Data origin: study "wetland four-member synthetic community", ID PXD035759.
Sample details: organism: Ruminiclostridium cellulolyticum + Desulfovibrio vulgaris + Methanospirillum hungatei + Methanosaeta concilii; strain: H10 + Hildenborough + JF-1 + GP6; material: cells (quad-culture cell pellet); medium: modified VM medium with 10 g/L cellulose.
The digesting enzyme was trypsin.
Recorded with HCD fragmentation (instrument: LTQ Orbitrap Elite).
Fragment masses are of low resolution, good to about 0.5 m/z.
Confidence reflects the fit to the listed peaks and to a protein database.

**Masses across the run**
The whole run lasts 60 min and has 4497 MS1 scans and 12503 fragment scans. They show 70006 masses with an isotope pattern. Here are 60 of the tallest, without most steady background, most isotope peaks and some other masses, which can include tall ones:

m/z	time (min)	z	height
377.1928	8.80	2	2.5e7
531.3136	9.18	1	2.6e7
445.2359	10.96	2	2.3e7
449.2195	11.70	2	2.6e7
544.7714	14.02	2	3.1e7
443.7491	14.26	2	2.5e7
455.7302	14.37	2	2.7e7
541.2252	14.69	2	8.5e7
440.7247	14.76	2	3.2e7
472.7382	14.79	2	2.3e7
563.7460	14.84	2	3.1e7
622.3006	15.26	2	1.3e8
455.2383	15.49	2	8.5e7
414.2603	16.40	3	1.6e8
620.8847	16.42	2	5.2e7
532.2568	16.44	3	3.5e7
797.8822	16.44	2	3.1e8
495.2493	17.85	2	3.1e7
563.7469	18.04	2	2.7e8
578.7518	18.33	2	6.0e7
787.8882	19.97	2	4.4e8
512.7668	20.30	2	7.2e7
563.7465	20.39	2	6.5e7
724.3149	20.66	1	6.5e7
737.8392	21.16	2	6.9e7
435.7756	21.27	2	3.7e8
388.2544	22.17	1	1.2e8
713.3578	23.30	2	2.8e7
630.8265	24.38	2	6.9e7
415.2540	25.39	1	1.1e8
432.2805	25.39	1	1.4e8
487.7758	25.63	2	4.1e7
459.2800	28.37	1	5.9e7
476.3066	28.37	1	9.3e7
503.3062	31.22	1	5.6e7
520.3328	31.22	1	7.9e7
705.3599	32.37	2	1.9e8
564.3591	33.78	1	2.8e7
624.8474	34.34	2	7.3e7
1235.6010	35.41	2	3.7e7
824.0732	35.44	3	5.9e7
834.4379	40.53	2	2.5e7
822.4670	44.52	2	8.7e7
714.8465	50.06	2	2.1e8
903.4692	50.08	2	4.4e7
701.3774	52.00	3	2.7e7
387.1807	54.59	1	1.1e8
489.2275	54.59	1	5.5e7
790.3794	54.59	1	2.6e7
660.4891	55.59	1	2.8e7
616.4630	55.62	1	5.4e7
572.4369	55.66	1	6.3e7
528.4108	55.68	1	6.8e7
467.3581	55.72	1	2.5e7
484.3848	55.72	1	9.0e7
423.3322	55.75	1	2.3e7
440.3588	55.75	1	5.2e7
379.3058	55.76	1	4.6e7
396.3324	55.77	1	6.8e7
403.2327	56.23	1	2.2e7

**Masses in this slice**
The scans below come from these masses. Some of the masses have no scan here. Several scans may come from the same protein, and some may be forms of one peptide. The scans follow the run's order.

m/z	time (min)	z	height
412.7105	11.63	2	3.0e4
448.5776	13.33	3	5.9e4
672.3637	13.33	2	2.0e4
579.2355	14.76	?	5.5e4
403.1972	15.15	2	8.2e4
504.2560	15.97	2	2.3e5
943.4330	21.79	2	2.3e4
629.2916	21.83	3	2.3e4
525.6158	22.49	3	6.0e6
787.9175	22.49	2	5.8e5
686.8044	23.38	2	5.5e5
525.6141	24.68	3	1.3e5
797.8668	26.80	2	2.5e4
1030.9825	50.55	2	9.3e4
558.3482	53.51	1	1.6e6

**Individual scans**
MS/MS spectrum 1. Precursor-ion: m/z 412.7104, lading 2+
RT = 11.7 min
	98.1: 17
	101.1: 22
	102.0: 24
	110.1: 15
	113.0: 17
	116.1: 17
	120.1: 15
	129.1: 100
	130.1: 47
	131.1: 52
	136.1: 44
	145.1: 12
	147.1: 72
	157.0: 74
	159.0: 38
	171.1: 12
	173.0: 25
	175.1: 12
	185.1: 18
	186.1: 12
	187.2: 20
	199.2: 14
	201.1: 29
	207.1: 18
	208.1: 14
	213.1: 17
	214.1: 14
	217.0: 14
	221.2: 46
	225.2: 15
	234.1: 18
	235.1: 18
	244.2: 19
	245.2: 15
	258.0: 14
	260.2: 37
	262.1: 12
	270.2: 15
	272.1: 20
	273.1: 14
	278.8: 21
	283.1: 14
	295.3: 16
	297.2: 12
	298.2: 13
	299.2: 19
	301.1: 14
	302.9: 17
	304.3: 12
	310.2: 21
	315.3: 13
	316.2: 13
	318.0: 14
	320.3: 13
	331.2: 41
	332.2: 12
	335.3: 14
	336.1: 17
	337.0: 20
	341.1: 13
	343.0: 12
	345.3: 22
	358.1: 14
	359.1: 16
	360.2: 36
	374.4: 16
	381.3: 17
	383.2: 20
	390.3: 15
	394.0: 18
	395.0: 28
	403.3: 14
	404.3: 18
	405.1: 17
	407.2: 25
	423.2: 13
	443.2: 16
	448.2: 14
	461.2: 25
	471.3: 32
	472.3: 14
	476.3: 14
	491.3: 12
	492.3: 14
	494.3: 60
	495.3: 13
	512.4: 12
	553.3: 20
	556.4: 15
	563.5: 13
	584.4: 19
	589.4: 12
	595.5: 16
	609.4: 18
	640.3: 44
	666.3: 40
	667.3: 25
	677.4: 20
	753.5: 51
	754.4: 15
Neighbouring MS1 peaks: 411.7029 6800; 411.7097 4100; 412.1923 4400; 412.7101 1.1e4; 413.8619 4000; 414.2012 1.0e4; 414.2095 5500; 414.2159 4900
Ranking: {"ASGDYAIK": 0.99}
Fragment matches: 147.1 -> y1 | 260.2 -> y2 | 494.3 -> y4 | 609.4 -> y5 | 666.3 -> y6 | 753.5 -> y7 | 159.0 -> b2 | 129.1 -> y1-H2O | 131.1 -> a2 | 331.2 -> b4 or y3 | 136.1 -> imm. Y | 495.3 -> y4 13C | 754.4 -> y7 13C

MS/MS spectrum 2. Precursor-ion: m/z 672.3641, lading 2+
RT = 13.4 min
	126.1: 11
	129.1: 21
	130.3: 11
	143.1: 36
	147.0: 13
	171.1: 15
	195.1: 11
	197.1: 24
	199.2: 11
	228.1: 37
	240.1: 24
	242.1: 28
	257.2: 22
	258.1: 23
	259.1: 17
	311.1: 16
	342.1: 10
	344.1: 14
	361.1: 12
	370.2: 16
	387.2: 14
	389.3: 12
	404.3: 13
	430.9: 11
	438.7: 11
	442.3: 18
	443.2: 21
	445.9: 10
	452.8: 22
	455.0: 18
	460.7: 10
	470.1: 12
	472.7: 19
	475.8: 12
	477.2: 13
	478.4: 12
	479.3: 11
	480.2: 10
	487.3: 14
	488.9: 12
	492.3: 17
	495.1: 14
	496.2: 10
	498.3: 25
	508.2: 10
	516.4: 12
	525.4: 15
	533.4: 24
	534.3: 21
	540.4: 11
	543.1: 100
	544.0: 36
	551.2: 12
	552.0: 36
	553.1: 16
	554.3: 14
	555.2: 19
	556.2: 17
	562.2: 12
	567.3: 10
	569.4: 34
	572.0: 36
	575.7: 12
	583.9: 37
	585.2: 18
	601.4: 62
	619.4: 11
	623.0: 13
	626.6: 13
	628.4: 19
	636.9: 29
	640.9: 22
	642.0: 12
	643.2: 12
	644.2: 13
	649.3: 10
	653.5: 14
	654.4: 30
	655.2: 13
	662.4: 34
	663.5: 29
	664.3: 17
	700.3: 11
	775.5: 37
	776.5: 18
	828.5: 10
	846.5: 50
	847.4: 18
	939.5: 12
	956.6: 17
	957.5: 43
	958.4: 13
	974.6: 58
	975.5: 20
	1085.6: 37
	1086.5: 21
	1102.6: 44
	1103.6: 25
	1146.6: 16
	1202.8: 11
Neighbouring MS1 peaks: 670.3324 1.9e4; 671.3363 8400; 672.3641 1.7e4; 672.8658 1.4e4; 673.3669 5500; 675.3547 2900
Ranking: {"AAVQQALEEKEK": 0.99}
Fragment matches: 404.3 -> y3 | 533.4 -> y4 | 662.4 -> y5 | 775.5 -> y6 | 846.5 -> y7 | 974.6 -> y8 | 1102.6 -> y9 | 552.0 -> y9(2+) | 601.4 -> y10(2+) | 636.9 -> y11(2+) | 143.1 -> b2 | 242.1 -> b3 | 370.2 -> b4 | 498.3 -> b5 | 569.4 -> b6 | 516.4 -> y4-NH3 | 828.5 -> y7-H2O | 956.6 -> y8-H2O | 957.5 -> y8-NH3 | 1085.6 -> y9-NH3 | 776.5 -> y6 13C | 847.4 -> y7 13C | 958.4 -> y8-NH3 13C | 975.5 -> y8 13C | 1086.5 -> y9-NH3 13C | 1103.6 -> y9 13C

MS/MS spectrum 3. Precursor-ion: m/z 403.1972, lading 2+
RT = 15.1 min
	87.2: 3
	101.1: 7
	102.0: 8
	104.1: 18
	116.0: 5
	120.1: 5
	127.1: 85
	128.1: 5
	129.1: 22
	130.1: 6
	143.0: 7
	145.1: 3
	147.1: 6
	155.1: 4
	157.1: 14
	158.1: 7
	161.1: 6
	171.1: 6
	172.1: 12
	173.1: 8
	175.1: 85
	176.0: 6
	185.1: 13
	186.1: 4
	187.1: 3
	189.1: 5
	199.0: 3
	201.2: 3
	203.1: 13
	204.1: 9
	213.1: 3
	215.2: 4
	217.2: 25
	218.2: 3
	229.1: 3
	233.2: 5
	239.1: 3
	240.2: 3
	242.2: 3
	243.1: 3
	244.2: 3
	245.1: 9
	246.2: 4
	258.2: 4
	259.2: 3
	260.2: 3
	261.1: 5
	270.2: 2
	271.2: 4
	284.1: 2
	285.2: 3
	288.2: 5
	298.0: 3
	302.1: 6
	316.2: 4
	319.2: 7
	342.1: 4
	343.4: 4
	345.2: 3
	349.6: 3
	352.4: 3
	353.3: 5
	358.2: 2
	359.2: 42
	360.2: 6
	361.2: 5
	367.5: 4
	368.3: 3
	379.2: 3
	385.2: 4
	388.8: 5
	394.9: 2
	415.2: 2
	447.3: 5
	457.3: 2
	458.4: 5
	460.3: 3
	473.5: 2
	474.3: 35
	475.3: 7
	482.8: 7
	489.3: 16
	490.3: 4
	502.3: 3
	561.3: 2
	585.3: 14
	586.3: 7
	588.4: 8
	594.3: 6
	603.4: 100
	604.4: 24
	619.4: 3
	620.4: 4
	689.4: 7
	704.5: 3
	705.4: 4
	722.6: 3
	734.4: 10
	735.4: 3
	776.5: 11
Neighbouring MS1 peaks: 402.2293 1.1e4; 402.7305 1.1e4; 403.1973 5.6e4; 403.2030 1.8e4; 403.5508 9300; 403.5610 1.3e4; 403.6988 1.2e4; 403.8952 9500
Ranking: {"AMEDALR": 0.99}
Fragment matches: 288.2 -> y2 | 359.2 -> y3 | 474.3 -> y4 | 603.4 -> y5 | 734.4 -> y6 | 203.1 -> b2 | 447.3 -> b4 | 157.1 -> y1-H2O | 270.2 -> y2-H2O | 271.2 -> y2-NH3 | 457.3 -> y4-NH3 | 585.3 -> y5-H2O | 185.1 -> b2-H2O | 175.1 -> a2 or y1 | 104.1 -> imm. M | 360.2 -> y3 13C | 475.3 -> y4 13C | 604.4 -> y5 13C | 735.4 -> y6 13C

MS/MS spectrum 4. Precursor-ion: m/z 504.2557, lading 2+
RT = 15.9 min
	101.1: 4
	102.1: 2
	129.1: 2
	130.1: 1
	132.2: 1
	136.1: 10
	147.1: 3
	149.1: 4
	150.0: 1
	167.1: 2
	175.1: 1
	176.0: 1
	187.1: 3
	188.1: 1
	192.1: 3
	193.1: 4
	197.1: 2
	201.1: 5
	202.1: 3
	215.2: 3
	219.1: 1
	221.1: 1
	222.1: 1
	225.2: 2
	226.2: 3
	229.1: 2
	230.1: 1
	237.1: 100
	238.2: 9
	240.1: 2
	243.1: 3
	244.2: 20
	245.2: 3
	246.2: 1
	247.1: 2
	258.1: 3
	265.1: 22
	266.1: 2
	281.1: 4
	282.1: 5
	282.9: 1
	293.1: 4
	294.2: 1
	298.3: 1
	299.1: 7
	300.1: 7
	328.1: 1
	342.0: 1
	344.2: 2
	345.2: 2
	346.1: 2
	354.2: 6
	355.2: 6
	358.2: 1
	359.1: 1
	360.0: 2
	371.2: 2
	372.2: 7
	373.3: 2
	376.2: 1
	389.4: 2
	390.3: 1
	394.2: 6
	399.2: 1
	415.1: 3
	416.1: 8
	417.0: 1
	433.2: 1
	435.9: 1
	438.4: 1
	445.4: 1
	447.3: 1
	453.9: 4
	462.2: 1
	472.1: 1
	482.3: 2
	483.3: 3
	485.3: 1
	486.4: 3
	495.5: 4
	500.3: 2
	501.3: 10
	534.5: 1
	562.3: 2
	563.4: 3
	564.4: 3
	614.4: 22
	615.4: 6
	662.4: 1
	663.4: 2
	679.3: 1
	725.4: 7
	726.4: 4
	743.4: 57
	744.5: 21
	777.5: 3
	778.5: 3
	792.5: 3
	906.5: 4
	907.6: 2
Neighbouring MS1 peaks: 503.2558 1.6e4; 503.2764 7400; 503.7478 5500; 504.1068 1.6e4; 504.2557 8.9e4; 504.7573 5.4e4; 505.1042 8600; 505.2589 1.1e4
Ranking: {"TYELEQPK": 0.99}
Fragment matches: 147.1 -> y1 | 244.2 -> y2 | 501.3 -> y4 | 614.4 -> y5 | 743.4 -> y6 | 906.5 -> y7 | 265.1 -> b2 | 394.2 -> b3 | 129.1 -> y1-H2O | 226.2 -> y2-H2O | 354.2 -> y3-H2O | 483.3 -> y4-H2O | 725.4 -> y6-H2O | 237.1 -> a2 | 136.1 -> imm. Y | 615.4 -> y5 13C | 744.5 -> y6 13C | 907.6 -> y7 13C

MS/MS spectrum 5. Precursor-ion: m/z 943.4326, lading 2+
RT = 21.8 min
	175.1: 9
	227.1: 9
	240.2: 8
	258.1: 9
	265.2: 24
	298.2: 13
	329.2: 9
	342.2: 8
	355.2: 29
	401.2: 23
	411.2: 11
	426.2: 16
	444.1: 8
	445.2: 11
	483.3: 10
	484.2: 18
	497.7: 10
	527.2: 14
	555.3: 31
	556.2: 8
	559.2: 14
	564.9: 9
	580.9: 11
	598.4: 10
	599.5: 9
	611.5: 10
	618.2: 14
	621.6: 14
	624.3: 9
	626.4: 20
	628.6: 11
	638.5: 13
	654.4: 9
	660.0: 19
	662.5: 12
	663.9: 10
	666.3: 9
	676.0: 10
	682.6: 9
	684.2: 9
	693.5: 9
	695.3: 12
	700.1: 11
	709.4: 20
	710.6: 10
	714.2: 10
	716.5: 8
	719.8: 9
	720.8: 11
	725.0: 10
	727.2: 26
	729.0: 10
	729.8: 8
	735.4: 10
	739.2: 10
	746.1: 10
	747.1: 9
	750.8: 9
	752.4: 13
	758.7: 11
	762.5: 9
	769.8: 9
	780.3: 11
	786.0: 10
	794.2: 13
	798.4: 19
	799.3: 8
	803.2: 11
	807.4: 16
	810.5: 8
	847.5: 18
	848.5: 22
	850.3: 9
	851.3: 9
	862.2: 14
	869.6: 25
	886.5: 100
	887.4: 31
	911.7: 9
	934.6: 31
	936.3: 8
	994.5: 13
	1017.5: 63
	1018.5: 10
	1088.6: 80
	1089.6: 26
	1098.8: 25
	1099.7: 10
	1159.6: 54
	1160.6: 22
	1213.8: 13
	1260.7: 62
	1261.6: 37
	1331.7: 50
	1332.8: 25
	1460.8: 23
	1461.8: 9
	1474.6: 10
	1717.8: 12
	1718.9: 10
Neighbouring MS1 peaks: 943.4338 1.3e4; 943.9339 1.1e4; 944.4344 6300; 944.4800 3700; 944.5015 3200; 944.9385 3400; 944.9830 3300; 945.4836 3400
Ranking: {"APEQEATAAMPETSAPER": 0.99}
Fragment matches: 175.1 -> y1 | 401.2 -> y3 | 559.2 -> y5 | 886.5 -> y8 | 1017.5 -> y9 | 1088.6 -> y10 | 1159.6 -> y11 | 1260.7 -> y12 | 1331.7 -> y13 | 1460.8 -> y14 | 1717.8 -> y16 | 298.2 -> b3 | 426.2 -> b4 | 555.3 -> b5 | 626.4 -> b6 | 798.4 -> b8 | 869.6 -> b9 | 709.4 -> b7-H2O | 780.3 -> b8-H2O | 527.2 -> a5 | 598.4 -> a6 | 934.6 -> prec-H2O(2+) | 556.2 -> b5 13C | 799.3 -> b8 13C | 887.4 -> y8 13C | 1018.5 -> y9 13C | 1089.6 -> y10 13C | 1160.6 -> y11 13C | 1261.6 -> y12 13C | 1332.8 -> y13 13C | 1461.8 -> y14 13C | 1718.9 -> y16 13C

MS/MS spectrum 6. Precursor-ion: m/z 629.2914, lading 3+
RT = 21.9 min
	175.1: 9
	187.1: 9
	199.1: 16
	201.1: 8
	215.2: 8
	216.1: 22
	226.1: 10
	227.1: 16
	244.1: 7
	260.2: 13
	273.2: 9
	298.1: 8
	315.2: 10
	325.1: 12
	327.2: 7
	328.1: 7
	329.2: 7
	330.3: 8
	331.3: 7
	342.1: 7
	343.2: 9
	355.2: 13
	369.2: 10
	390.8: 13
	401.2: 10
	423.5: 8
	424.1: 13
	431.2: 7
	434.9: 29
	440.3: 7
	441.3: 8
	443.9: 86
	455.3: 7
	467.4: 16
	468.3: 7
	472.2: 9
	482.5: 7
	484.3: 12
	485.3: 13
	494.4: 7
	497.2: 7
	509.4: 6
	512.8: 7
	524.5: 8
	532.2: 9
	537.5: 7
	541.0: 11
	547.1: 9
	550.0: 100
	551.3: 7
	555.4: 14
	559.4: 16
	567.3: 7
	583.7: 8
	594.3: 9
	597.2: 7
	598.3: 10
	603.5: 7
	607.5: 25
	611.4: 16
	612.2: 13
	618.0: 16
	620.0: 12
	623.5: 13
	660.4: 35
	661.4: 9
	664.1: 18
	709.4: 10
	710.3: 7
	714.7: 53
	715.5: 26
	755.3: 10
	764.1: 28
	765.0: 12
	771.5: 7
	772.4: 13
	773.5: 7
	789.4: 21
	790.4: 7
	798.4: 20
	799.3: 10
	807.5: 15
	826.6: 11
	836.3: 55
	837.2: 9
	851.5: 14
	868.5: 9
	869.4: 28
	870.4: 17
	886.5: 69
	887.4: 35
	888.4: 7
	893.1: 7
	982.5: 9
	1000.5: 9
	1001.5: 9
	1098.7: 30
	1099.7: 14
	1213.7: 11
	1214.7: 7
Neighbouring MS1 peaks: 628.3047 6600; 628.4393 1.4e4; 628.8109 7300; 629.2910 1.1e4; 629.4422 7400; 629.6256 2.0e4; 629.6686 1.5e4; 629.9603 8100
The same neutral mass as scan 5, in a different charge state and at about the same time. Recurring here: that scan's b3, b5, b8, b9, y1, y3, y5 and y8.
Ranking: {"APEQEATAAMPETSAPER": 0.99}
Fragment matches: 175.1 -> y1 | 401.2 -> y3 | 201.1 -> y3(2+) | 472.2 -> y4 | 559.4 -> y5 | 660.4 -> y6 | 789.4 -> y7 | 886.5 -> y8 | 443.9 -> y8(2+) | 509.4 -> y9(2+) | 298.1 -> b3 | 555.4 -> b5 | 798.4 -> b8 | 869.4 -> b9 | 1000.5 -> b10 | 455.3 -> y4-NH3 | 772.4 -> y7-NH3 | 982.5 -> b10-H2O | 598.3 -> a6 | 623.5 -> prec-H2O(3+) | 661.4 -> y6 13C | 773.5 -> y7-NH3 13C | 790.4 -> y7 13C | 799.3 -> b8 13C | 870.4 -> b9 13C | 887.4 -> y8 13C

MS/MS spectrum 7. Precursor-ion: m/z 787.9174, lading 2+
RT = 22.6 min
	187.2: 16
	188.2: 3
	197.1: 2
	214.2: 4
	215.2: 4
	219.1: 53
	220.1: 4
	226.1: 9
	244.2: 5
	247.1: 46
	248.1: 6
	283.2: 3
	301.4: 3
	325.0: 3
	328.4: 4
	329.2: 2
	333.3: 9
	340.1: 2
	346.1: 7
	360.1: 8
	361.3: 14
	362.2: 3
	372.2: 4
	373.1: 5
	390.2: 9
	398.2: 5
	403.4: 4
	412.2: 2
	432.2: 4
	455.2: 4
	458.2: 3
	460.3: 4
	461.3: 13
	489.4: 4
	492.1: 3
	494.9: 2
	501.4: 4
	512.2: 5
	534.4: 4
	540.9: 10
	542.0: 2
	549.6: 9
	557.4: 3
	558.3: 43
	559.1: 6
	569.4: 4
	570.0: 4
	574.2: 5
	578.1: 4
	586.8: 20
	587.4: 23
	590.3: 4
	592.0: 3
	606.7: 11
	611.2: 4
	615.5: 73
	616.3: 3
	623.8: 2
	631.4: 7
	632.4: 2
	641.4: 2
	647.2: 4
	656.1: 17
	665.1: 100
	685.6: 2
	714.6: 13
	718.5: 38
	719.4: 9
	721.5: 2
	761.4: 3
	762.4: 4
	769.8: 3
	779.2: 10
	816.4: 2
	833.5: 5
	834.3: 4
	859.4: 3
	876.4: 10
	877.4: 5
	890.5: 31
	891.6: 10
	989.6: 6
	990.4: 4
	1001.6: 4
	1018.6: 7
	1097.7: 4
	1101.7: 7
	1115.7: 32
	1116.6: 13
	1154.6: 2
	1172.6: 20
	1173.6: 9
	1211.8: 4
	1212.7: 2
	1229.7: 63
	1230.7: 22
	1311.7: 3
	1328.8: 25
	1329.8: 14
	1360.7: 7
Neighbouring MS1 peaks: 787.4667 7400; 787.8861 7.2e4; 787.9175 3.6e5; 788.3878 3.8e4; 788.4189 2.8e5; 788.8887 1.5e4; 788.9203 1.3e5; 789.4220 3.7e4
Ranking: {"FVVGGPQGDSGLTGRK": 0.99}
Fragment matches: 360.1 -> y3 | 461.3 -> y4 | 631.4 -> y6 | 718.5 -> y7 | 833.5 -> y8 | 890.5 -> y9 | 1018.6 -> y10 | 1115.7 -> y11 | 558.3 -> y11(2+) | 1172.6 -> y12 | 586.8 -> y12(2+) | 1229.7 -> y13 | 615.5 -> y13(2+) | 1328.8 -> y14 | 665.1 -> y14(2+) | 714.6 -> y15(2+) | 247.1 -> b2 | 403.4 -> b4 | 460.3 -> b5 | 816.4 -> y8-NH3 | 1154.6 -> y12-H2O | 1311.7 -> y14-NH3 | 656.1 -> y14-H2O(2+) | 219.1 -> a2 | 432.2 -> a5 | 779.2 -> prec-H2O(2+) | 632.4 -> y6 13C | 719.4 -> y7 13C | 891.6 -> y9 13C | 1116.6 -> y11 13C | 1173.6 -> y12 13C | 1230.7 -> y13 13C | 1329.8 -> y14 13C

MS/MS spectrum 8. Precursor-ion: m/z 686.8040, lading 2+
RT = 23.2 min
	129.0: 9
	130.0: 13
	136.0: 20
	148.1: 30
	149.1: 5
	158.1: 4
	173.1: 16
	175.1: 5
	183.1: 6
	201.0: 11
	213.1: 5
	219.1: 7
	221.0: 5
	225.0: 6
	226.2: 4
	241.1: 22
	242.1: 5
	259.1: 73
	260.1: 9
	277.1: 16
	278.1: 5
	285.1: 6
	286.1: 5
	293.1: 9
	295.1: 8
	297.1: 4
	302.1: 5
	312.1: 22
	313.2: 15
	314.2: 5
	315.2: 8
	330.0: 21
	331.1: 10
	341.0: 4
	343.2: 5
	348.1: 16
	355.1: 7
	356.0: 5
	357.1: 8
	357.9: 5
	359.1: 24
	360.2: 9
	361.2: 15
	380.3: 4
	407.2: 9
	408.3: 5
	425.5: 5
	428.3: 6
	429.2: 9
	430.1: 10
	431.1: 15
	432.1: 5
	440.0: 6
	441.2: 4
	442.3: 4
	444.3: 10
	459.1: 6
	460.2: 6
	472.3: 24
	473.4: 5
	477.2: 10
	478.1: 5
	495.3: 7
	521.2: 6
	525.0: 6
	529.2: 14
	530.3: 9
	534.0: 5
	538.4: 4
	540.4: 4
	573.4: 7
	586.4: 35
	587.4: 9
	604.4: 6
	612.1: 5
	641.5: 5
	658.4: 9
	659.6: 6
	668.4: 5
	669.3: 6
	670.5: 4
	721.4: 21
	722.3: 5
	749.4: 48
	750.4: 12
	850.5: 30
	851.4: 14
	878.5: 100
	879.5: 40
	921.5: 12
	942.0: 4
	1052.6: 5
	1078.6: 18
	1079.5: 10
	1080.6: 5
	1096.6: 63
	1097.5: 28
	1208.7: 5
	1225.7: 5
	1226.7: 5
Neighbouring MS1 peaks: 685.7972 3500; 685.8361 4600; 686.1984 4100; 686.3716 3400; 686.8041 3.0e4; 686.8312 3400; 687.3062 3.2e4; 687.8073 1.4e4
Ranking: unassigned

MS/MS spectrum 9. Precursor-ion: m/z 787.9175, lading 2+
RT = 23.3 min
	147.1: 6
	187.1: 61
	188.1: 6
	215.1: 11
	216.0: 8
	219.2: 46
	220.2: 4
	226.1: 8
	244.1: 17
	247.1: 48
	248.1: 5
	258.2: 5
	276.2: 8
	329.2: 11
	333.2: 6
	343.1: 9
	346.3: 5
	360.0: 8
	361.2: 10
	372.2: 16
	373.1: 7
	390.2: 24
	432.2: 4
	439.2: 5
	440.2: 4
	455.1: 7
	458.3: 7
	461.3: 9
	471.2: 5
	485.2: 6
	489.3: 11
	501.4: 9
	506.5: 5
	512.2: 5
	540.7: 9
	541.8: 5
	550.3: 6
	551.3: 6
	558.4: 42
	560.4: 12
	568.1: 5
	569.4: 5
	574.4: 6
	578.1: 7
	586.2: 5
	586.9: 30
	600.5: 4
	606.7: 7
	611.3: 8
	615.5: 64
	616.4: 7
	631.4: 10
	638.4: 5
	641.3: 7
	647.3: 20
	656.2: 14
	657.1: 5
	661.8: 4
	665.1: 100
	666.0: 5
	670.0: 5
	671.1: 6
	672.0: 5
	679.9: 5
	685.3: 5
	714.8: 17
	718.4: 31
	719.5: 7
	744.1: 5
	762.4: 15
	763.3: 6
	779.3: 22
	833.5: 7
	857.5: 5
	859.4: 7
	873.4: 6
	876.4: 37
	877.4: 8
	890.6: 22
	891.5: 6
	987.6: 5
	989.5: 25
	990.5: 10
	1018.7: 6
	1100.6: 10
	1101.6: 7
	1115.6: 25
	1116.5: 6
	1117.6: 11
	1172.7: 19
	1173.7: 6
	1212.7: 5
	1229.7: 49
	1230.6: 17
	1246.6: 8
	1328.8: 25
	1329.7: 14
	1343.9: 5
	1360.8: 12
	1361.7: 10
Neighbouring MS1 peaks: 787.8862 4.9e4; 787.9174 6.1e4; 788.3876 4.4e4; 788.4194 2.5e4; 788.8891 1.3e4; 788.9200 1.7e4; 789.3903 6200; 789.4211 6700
The same precursor as scan 7. Shared peaks include that scan's y11, y11(2+), y12, y12(2+), y13, y13(2+), y14 and y14(2+).
Ranking: {"FVVGGPQGDSGLTGRK": 0.99}
Fragment matches: 147.1 -> y1 | 461.3 -> y4 | 574.4 -> y5 | 631.4 -> y6 | 718.4 -> y7 | 833.5 -> y8 | 890.6 -> y9 | 1018.7 -> y10 | 1115.6 -> y11 | 558.4 -> y11(2+) | 1172.7 -> y12 | 586.9 -> y12(2+) | 1229.7 -> y13 | 615.5 -> y13(2+) | 1328.8 -> y14 | 665.1 -> y14(2+) | 247.1 -> b2 | 346.3 -> b3 | 857.5 -> b9 | 873.4 -> y9-NH3 | 1212.7 -> y13-NH3 | 329.2 -> b3-NH3 | 219.2 -> a2 | 432.2 -> a5 | 779.3 -> prec-H2O(2+) | 719.5 -> y7 13C | 891.5 -> y9 13C | 1116.5 -> y11 13C | 1173.7 -> y12 13C | 1230.6 -> y13 13C | 1329.7 -> y14 13C

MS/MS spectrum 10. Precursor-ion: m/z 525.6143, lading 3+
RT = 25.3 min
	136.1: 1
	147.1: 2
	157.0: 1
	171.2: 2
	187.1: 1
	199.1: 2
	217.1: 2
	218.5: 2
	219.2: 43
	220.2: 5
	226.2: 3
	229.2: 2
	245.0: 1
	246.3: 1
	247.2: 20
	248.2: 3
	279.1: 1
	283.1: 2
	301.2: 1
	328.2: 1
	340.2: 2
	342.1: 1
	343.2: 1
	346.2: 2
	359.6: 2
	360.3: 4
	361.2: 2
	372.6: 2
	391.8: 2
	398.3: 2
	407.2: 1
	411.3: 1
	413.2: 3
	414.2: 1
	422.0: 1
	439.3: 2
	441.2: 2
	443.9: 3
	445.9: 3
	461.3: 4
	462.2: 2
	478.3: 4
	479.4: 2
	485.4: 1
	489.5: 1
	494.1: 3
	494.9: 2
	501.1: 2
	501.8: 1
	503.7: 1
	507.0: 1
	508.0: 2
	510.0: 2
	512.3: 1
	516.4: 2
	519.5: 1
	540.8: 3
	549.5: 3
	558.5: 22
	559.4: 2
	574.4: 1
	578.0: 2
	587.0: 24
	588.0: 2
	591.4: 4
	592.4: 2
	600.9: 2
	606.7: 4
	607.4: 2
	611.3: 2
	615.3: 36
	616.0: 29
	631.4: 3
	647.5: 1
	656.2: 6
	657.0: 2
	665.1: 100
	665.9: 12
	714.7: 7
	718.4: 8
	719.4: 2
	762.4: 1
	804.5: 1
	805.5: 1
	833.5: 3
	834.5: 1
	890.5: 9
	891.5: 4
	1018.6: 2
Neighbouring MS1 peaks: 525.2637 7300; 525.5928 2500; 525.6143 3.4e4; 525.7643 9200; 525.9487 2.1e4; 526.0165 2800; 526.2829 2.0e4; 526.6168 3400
The same neutral mass as scan 9, at another charge, but 2 min later. Recurring here: that scan's y7, y8, y9, y10, y11(2+), y12(2+), y13(2+) and y14(2+).
Ranking: {"FVVGGPQGDSGLTGRK": 0.99}
Fragment matches: 360.3 -> y3 | 461.3 -> y4 | 631.4 -> y6 | 718.4 -> y7 | 833.5 -> y8 | 890.5 -> y9 | 445.9 -> y9(2+) | 1018.6 -> y10 | 558.5 -> y11(2+) | 587.0 -> y12(2+) | 615.3 -> y13(2+) | 665.1 -> y14(2+) | 247.2 -> b2 | 219.2 -> a2 | 719.4 -> y7 13C | 834.5 -> y8 13C | 891.5 -> y9 13C

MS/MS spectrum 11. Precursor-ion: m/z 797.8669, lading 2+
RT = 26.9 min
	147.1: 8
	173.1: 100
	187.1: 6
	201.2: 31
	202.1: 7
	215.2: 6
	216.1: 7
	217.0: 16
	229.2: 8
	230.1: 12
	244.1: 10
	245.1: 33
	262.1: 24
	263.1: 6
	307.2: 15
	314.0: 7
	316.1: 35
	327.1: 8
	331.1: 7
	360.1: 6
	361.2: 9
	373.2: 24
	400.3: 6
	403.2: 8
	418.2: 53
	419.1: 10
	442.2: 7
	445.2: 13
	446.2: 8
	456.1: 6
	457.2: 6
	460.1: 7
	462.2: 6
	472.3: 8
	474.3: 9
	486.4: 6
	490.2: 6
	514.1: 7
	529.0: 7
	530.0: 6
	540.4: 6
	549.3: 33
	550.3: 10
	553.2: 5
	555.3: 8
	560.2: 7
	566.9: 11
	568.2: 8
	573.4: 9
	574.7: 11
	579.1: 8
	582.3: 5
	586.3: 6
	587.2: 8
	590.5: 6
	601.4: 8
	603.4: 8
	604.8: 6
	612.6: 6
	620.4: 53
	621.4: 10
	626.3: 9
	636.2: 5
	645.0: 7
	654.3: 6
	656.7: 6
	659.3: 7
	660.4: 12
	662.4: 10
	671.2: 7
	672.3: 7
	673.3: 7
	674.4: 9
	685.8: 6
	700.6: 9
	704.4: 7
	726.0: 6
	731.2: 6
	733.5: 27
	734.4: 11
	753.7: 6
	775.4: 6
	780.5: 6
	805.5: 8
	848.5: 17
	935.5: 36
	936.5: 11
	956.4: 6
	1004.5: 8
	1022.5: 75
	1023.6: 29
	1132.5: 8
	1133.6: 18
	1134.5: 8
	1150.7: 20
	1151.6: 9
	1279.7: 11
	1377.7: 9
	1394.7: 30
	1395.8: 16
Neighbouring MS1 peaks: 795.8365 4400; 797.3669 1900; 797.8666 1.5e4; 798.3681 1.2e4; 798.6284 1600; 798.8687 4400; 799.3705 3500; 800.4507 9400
Ranking: {"SIDEQSSDIAMGVDK": 0.99}
Fragment matches: 147.1 -> y1 | 262.1 -> y2 | 361.2 -> y3 | 418.2 -> y4 | 549.3 -> y5 | 620.4 -> y6 | 733.5 -> y7 | 848.5 -> y8 | 935.5 -> y9 | 1022.5 -> y10 | 1150.7 -> y11 | 1279.7 -> y12 | 1394.7 -> y13 | 201.2 -> b2 | 316.1 -> b3 | 445.2 -> b4 | 573.4 -> b5 | 660.4 -> b6 | 400.3 -> y4-H2O | 603.4 -> y6-NH3 | 1004.5 -> y10-H2O | 1132.5 -> y11-H2O | 1133.6 -> y11-NH3 | 566.9 -> y11-H2O(2+) | 1377.7 -> y13-NH3 | 555.3 -> b5-H2O | 173.1 -> a2 | 419.1 -> y4 13C | 550.3 -> y5 13C | 621.4 -> y6 13C | 734.4 -> y7 13C | 936.5 -> y9 13C | 1023.6 -> y10 13C | 1134.5 -> y11-NH3 13C | 1151.6 -> y11 13C | 1395.8 -> y13 13C

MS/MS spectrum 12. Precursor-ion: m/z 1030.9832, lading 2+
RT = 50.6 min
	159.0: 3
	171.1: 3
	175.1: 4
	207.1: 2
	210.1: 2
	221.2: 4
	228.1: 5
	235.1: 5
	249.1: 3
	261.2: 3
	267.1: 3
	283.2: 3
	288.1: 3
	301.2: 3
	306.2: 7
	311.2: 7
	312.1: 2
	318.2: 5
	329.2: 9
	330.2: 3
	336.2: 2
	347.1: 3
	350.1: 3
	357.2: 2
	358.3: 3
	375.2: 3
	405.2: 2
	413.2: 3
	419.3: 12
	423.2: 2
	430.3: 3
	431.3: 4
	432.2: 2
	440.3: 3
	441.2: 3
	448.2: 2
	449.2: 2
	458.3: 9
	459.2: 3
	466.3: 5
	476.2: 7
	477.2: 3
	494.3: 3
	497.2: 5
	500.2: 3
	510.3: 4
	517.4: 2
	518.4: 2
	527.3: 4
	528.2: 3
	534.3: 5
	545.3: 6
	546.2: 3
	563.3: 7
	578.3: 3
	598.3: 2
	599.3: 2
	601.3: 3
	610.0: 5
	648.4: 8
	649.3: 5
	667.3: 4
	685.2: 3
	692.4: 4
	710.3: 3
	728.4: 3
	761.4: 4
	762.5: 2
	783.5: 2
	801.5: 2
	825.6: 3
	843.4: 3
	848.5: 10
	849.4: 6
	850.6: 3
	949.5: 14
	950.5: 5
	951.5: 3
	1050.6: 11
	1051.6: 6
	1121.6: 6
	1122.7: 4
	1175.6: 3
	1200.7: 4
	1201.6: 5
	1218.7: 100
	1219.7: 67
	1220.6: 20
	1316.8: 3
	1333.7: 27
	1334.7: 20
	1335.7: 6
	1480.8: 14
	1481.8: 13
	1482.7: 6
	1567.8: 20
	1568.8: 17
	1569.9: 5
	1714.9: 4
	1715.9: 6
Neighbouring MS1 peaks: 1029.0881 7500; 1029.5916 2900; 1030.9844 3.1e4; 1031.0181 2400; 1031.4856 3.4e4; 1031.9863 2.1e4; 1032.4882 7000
Ranking: {"GTSTFSFDPATTSINDIMR": 0.99}
Fragment matches: 175.1 -> y1 | 306.2 -> y2 | 419.3 -> y3 | 534.3 -> y4 | 648.4 -> y5 | 761.4 -> y6 | 848.5 -> y7 | 949.5 -> y8 | 1050.6 -> y9 | 1121.6 -> y10 | 1218.7 -> y11 | 1333.7 -> y12 | 667.3 -> y12(2+) | 1480.8 -> y13 | 1567.8 -> y14 | 1714.9 -> y15 | 347.1 -> b4 | 494.3 -> b5 | 728.4 -> b7 | 843.4 -> b8 | 1200.7 -> y11-H2O | 1201.6 -> y11-NH3 | 1316.8 -> y12-NH3 | 228.1 -> b3-H2O | 329.2 -> b4-H2O | 476.2 -> b5-H2O | 563.3 -> b6-H2O | 710.3 -> b7-H2O | 466.3 -> a5 | 477.2 -> b5-H2O 13C | 762.5 -> y6 13C | 849.4 -> y7 13C | 950.5 -> y8 13C | 1051.6 -> y9 13C | 1122.7 -> y10 13C | 1219.7 -> y11 13C | 1334.7 -> y12 13C | 1481.8 -> y13 13C | 1568.8 -> y14 13C

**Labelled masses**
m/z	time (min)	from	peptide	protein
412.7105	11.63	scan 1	ASGDYAIK	Flagellar hook-associated protein 2 (B8I4D9)
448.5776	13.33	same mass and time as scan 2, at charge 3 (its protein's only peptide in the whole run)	AAVQQALEEKEK	atpH (rests on one peptide)
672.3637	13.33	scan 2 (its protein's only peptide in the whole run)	AAVQQALEEKEK	atpH (rests on one peptide)
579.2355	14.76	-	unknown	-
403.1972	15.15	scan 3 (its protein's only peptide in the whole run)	AMEDALR	thsA (rests on one peptide)
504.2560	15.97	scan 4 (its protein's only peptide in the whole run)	TYELEQPK	hisC (rests on one peptide)
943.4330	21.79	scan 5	APEQEATAAMPETSAPER	infB
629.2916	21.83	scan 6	APEQEATAAMPETSAPER	infB
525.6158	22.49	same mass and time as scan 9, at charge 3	FVVGGPQGDSGLTGRK	metK
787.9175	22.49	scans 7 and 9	FVVGGPQGDSGLTGRK	metK
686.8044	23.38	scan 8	unknown	-
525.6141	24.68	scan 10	FVVGGPQGDSGLTGRK	metK
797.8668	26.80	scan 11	SIDEQSSDIAMGVDK	metK
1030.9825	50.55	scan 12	GTSTFSFDPATTSINDIMR	Flagellar hook-associated protein 2 (B8I4D9)
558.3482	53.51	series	likely an ethoxylated polymer, in a series 44.026 Da apart in neutral mass	-

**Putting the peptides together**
- Scans 1 and 12: 2 peptides of Flagellar hook-associated protein 2 (Ccel_0105, B8I4D9). These scans cover residues 402-420 and 667-674 of its 778 residues.
- Scans 7, 9, 10 and 11: 2 peptides of S-adenosylmethionine synthase (metK, B8I4C1). These scans cover residues 95-109 and 242-257 of its 396 residues.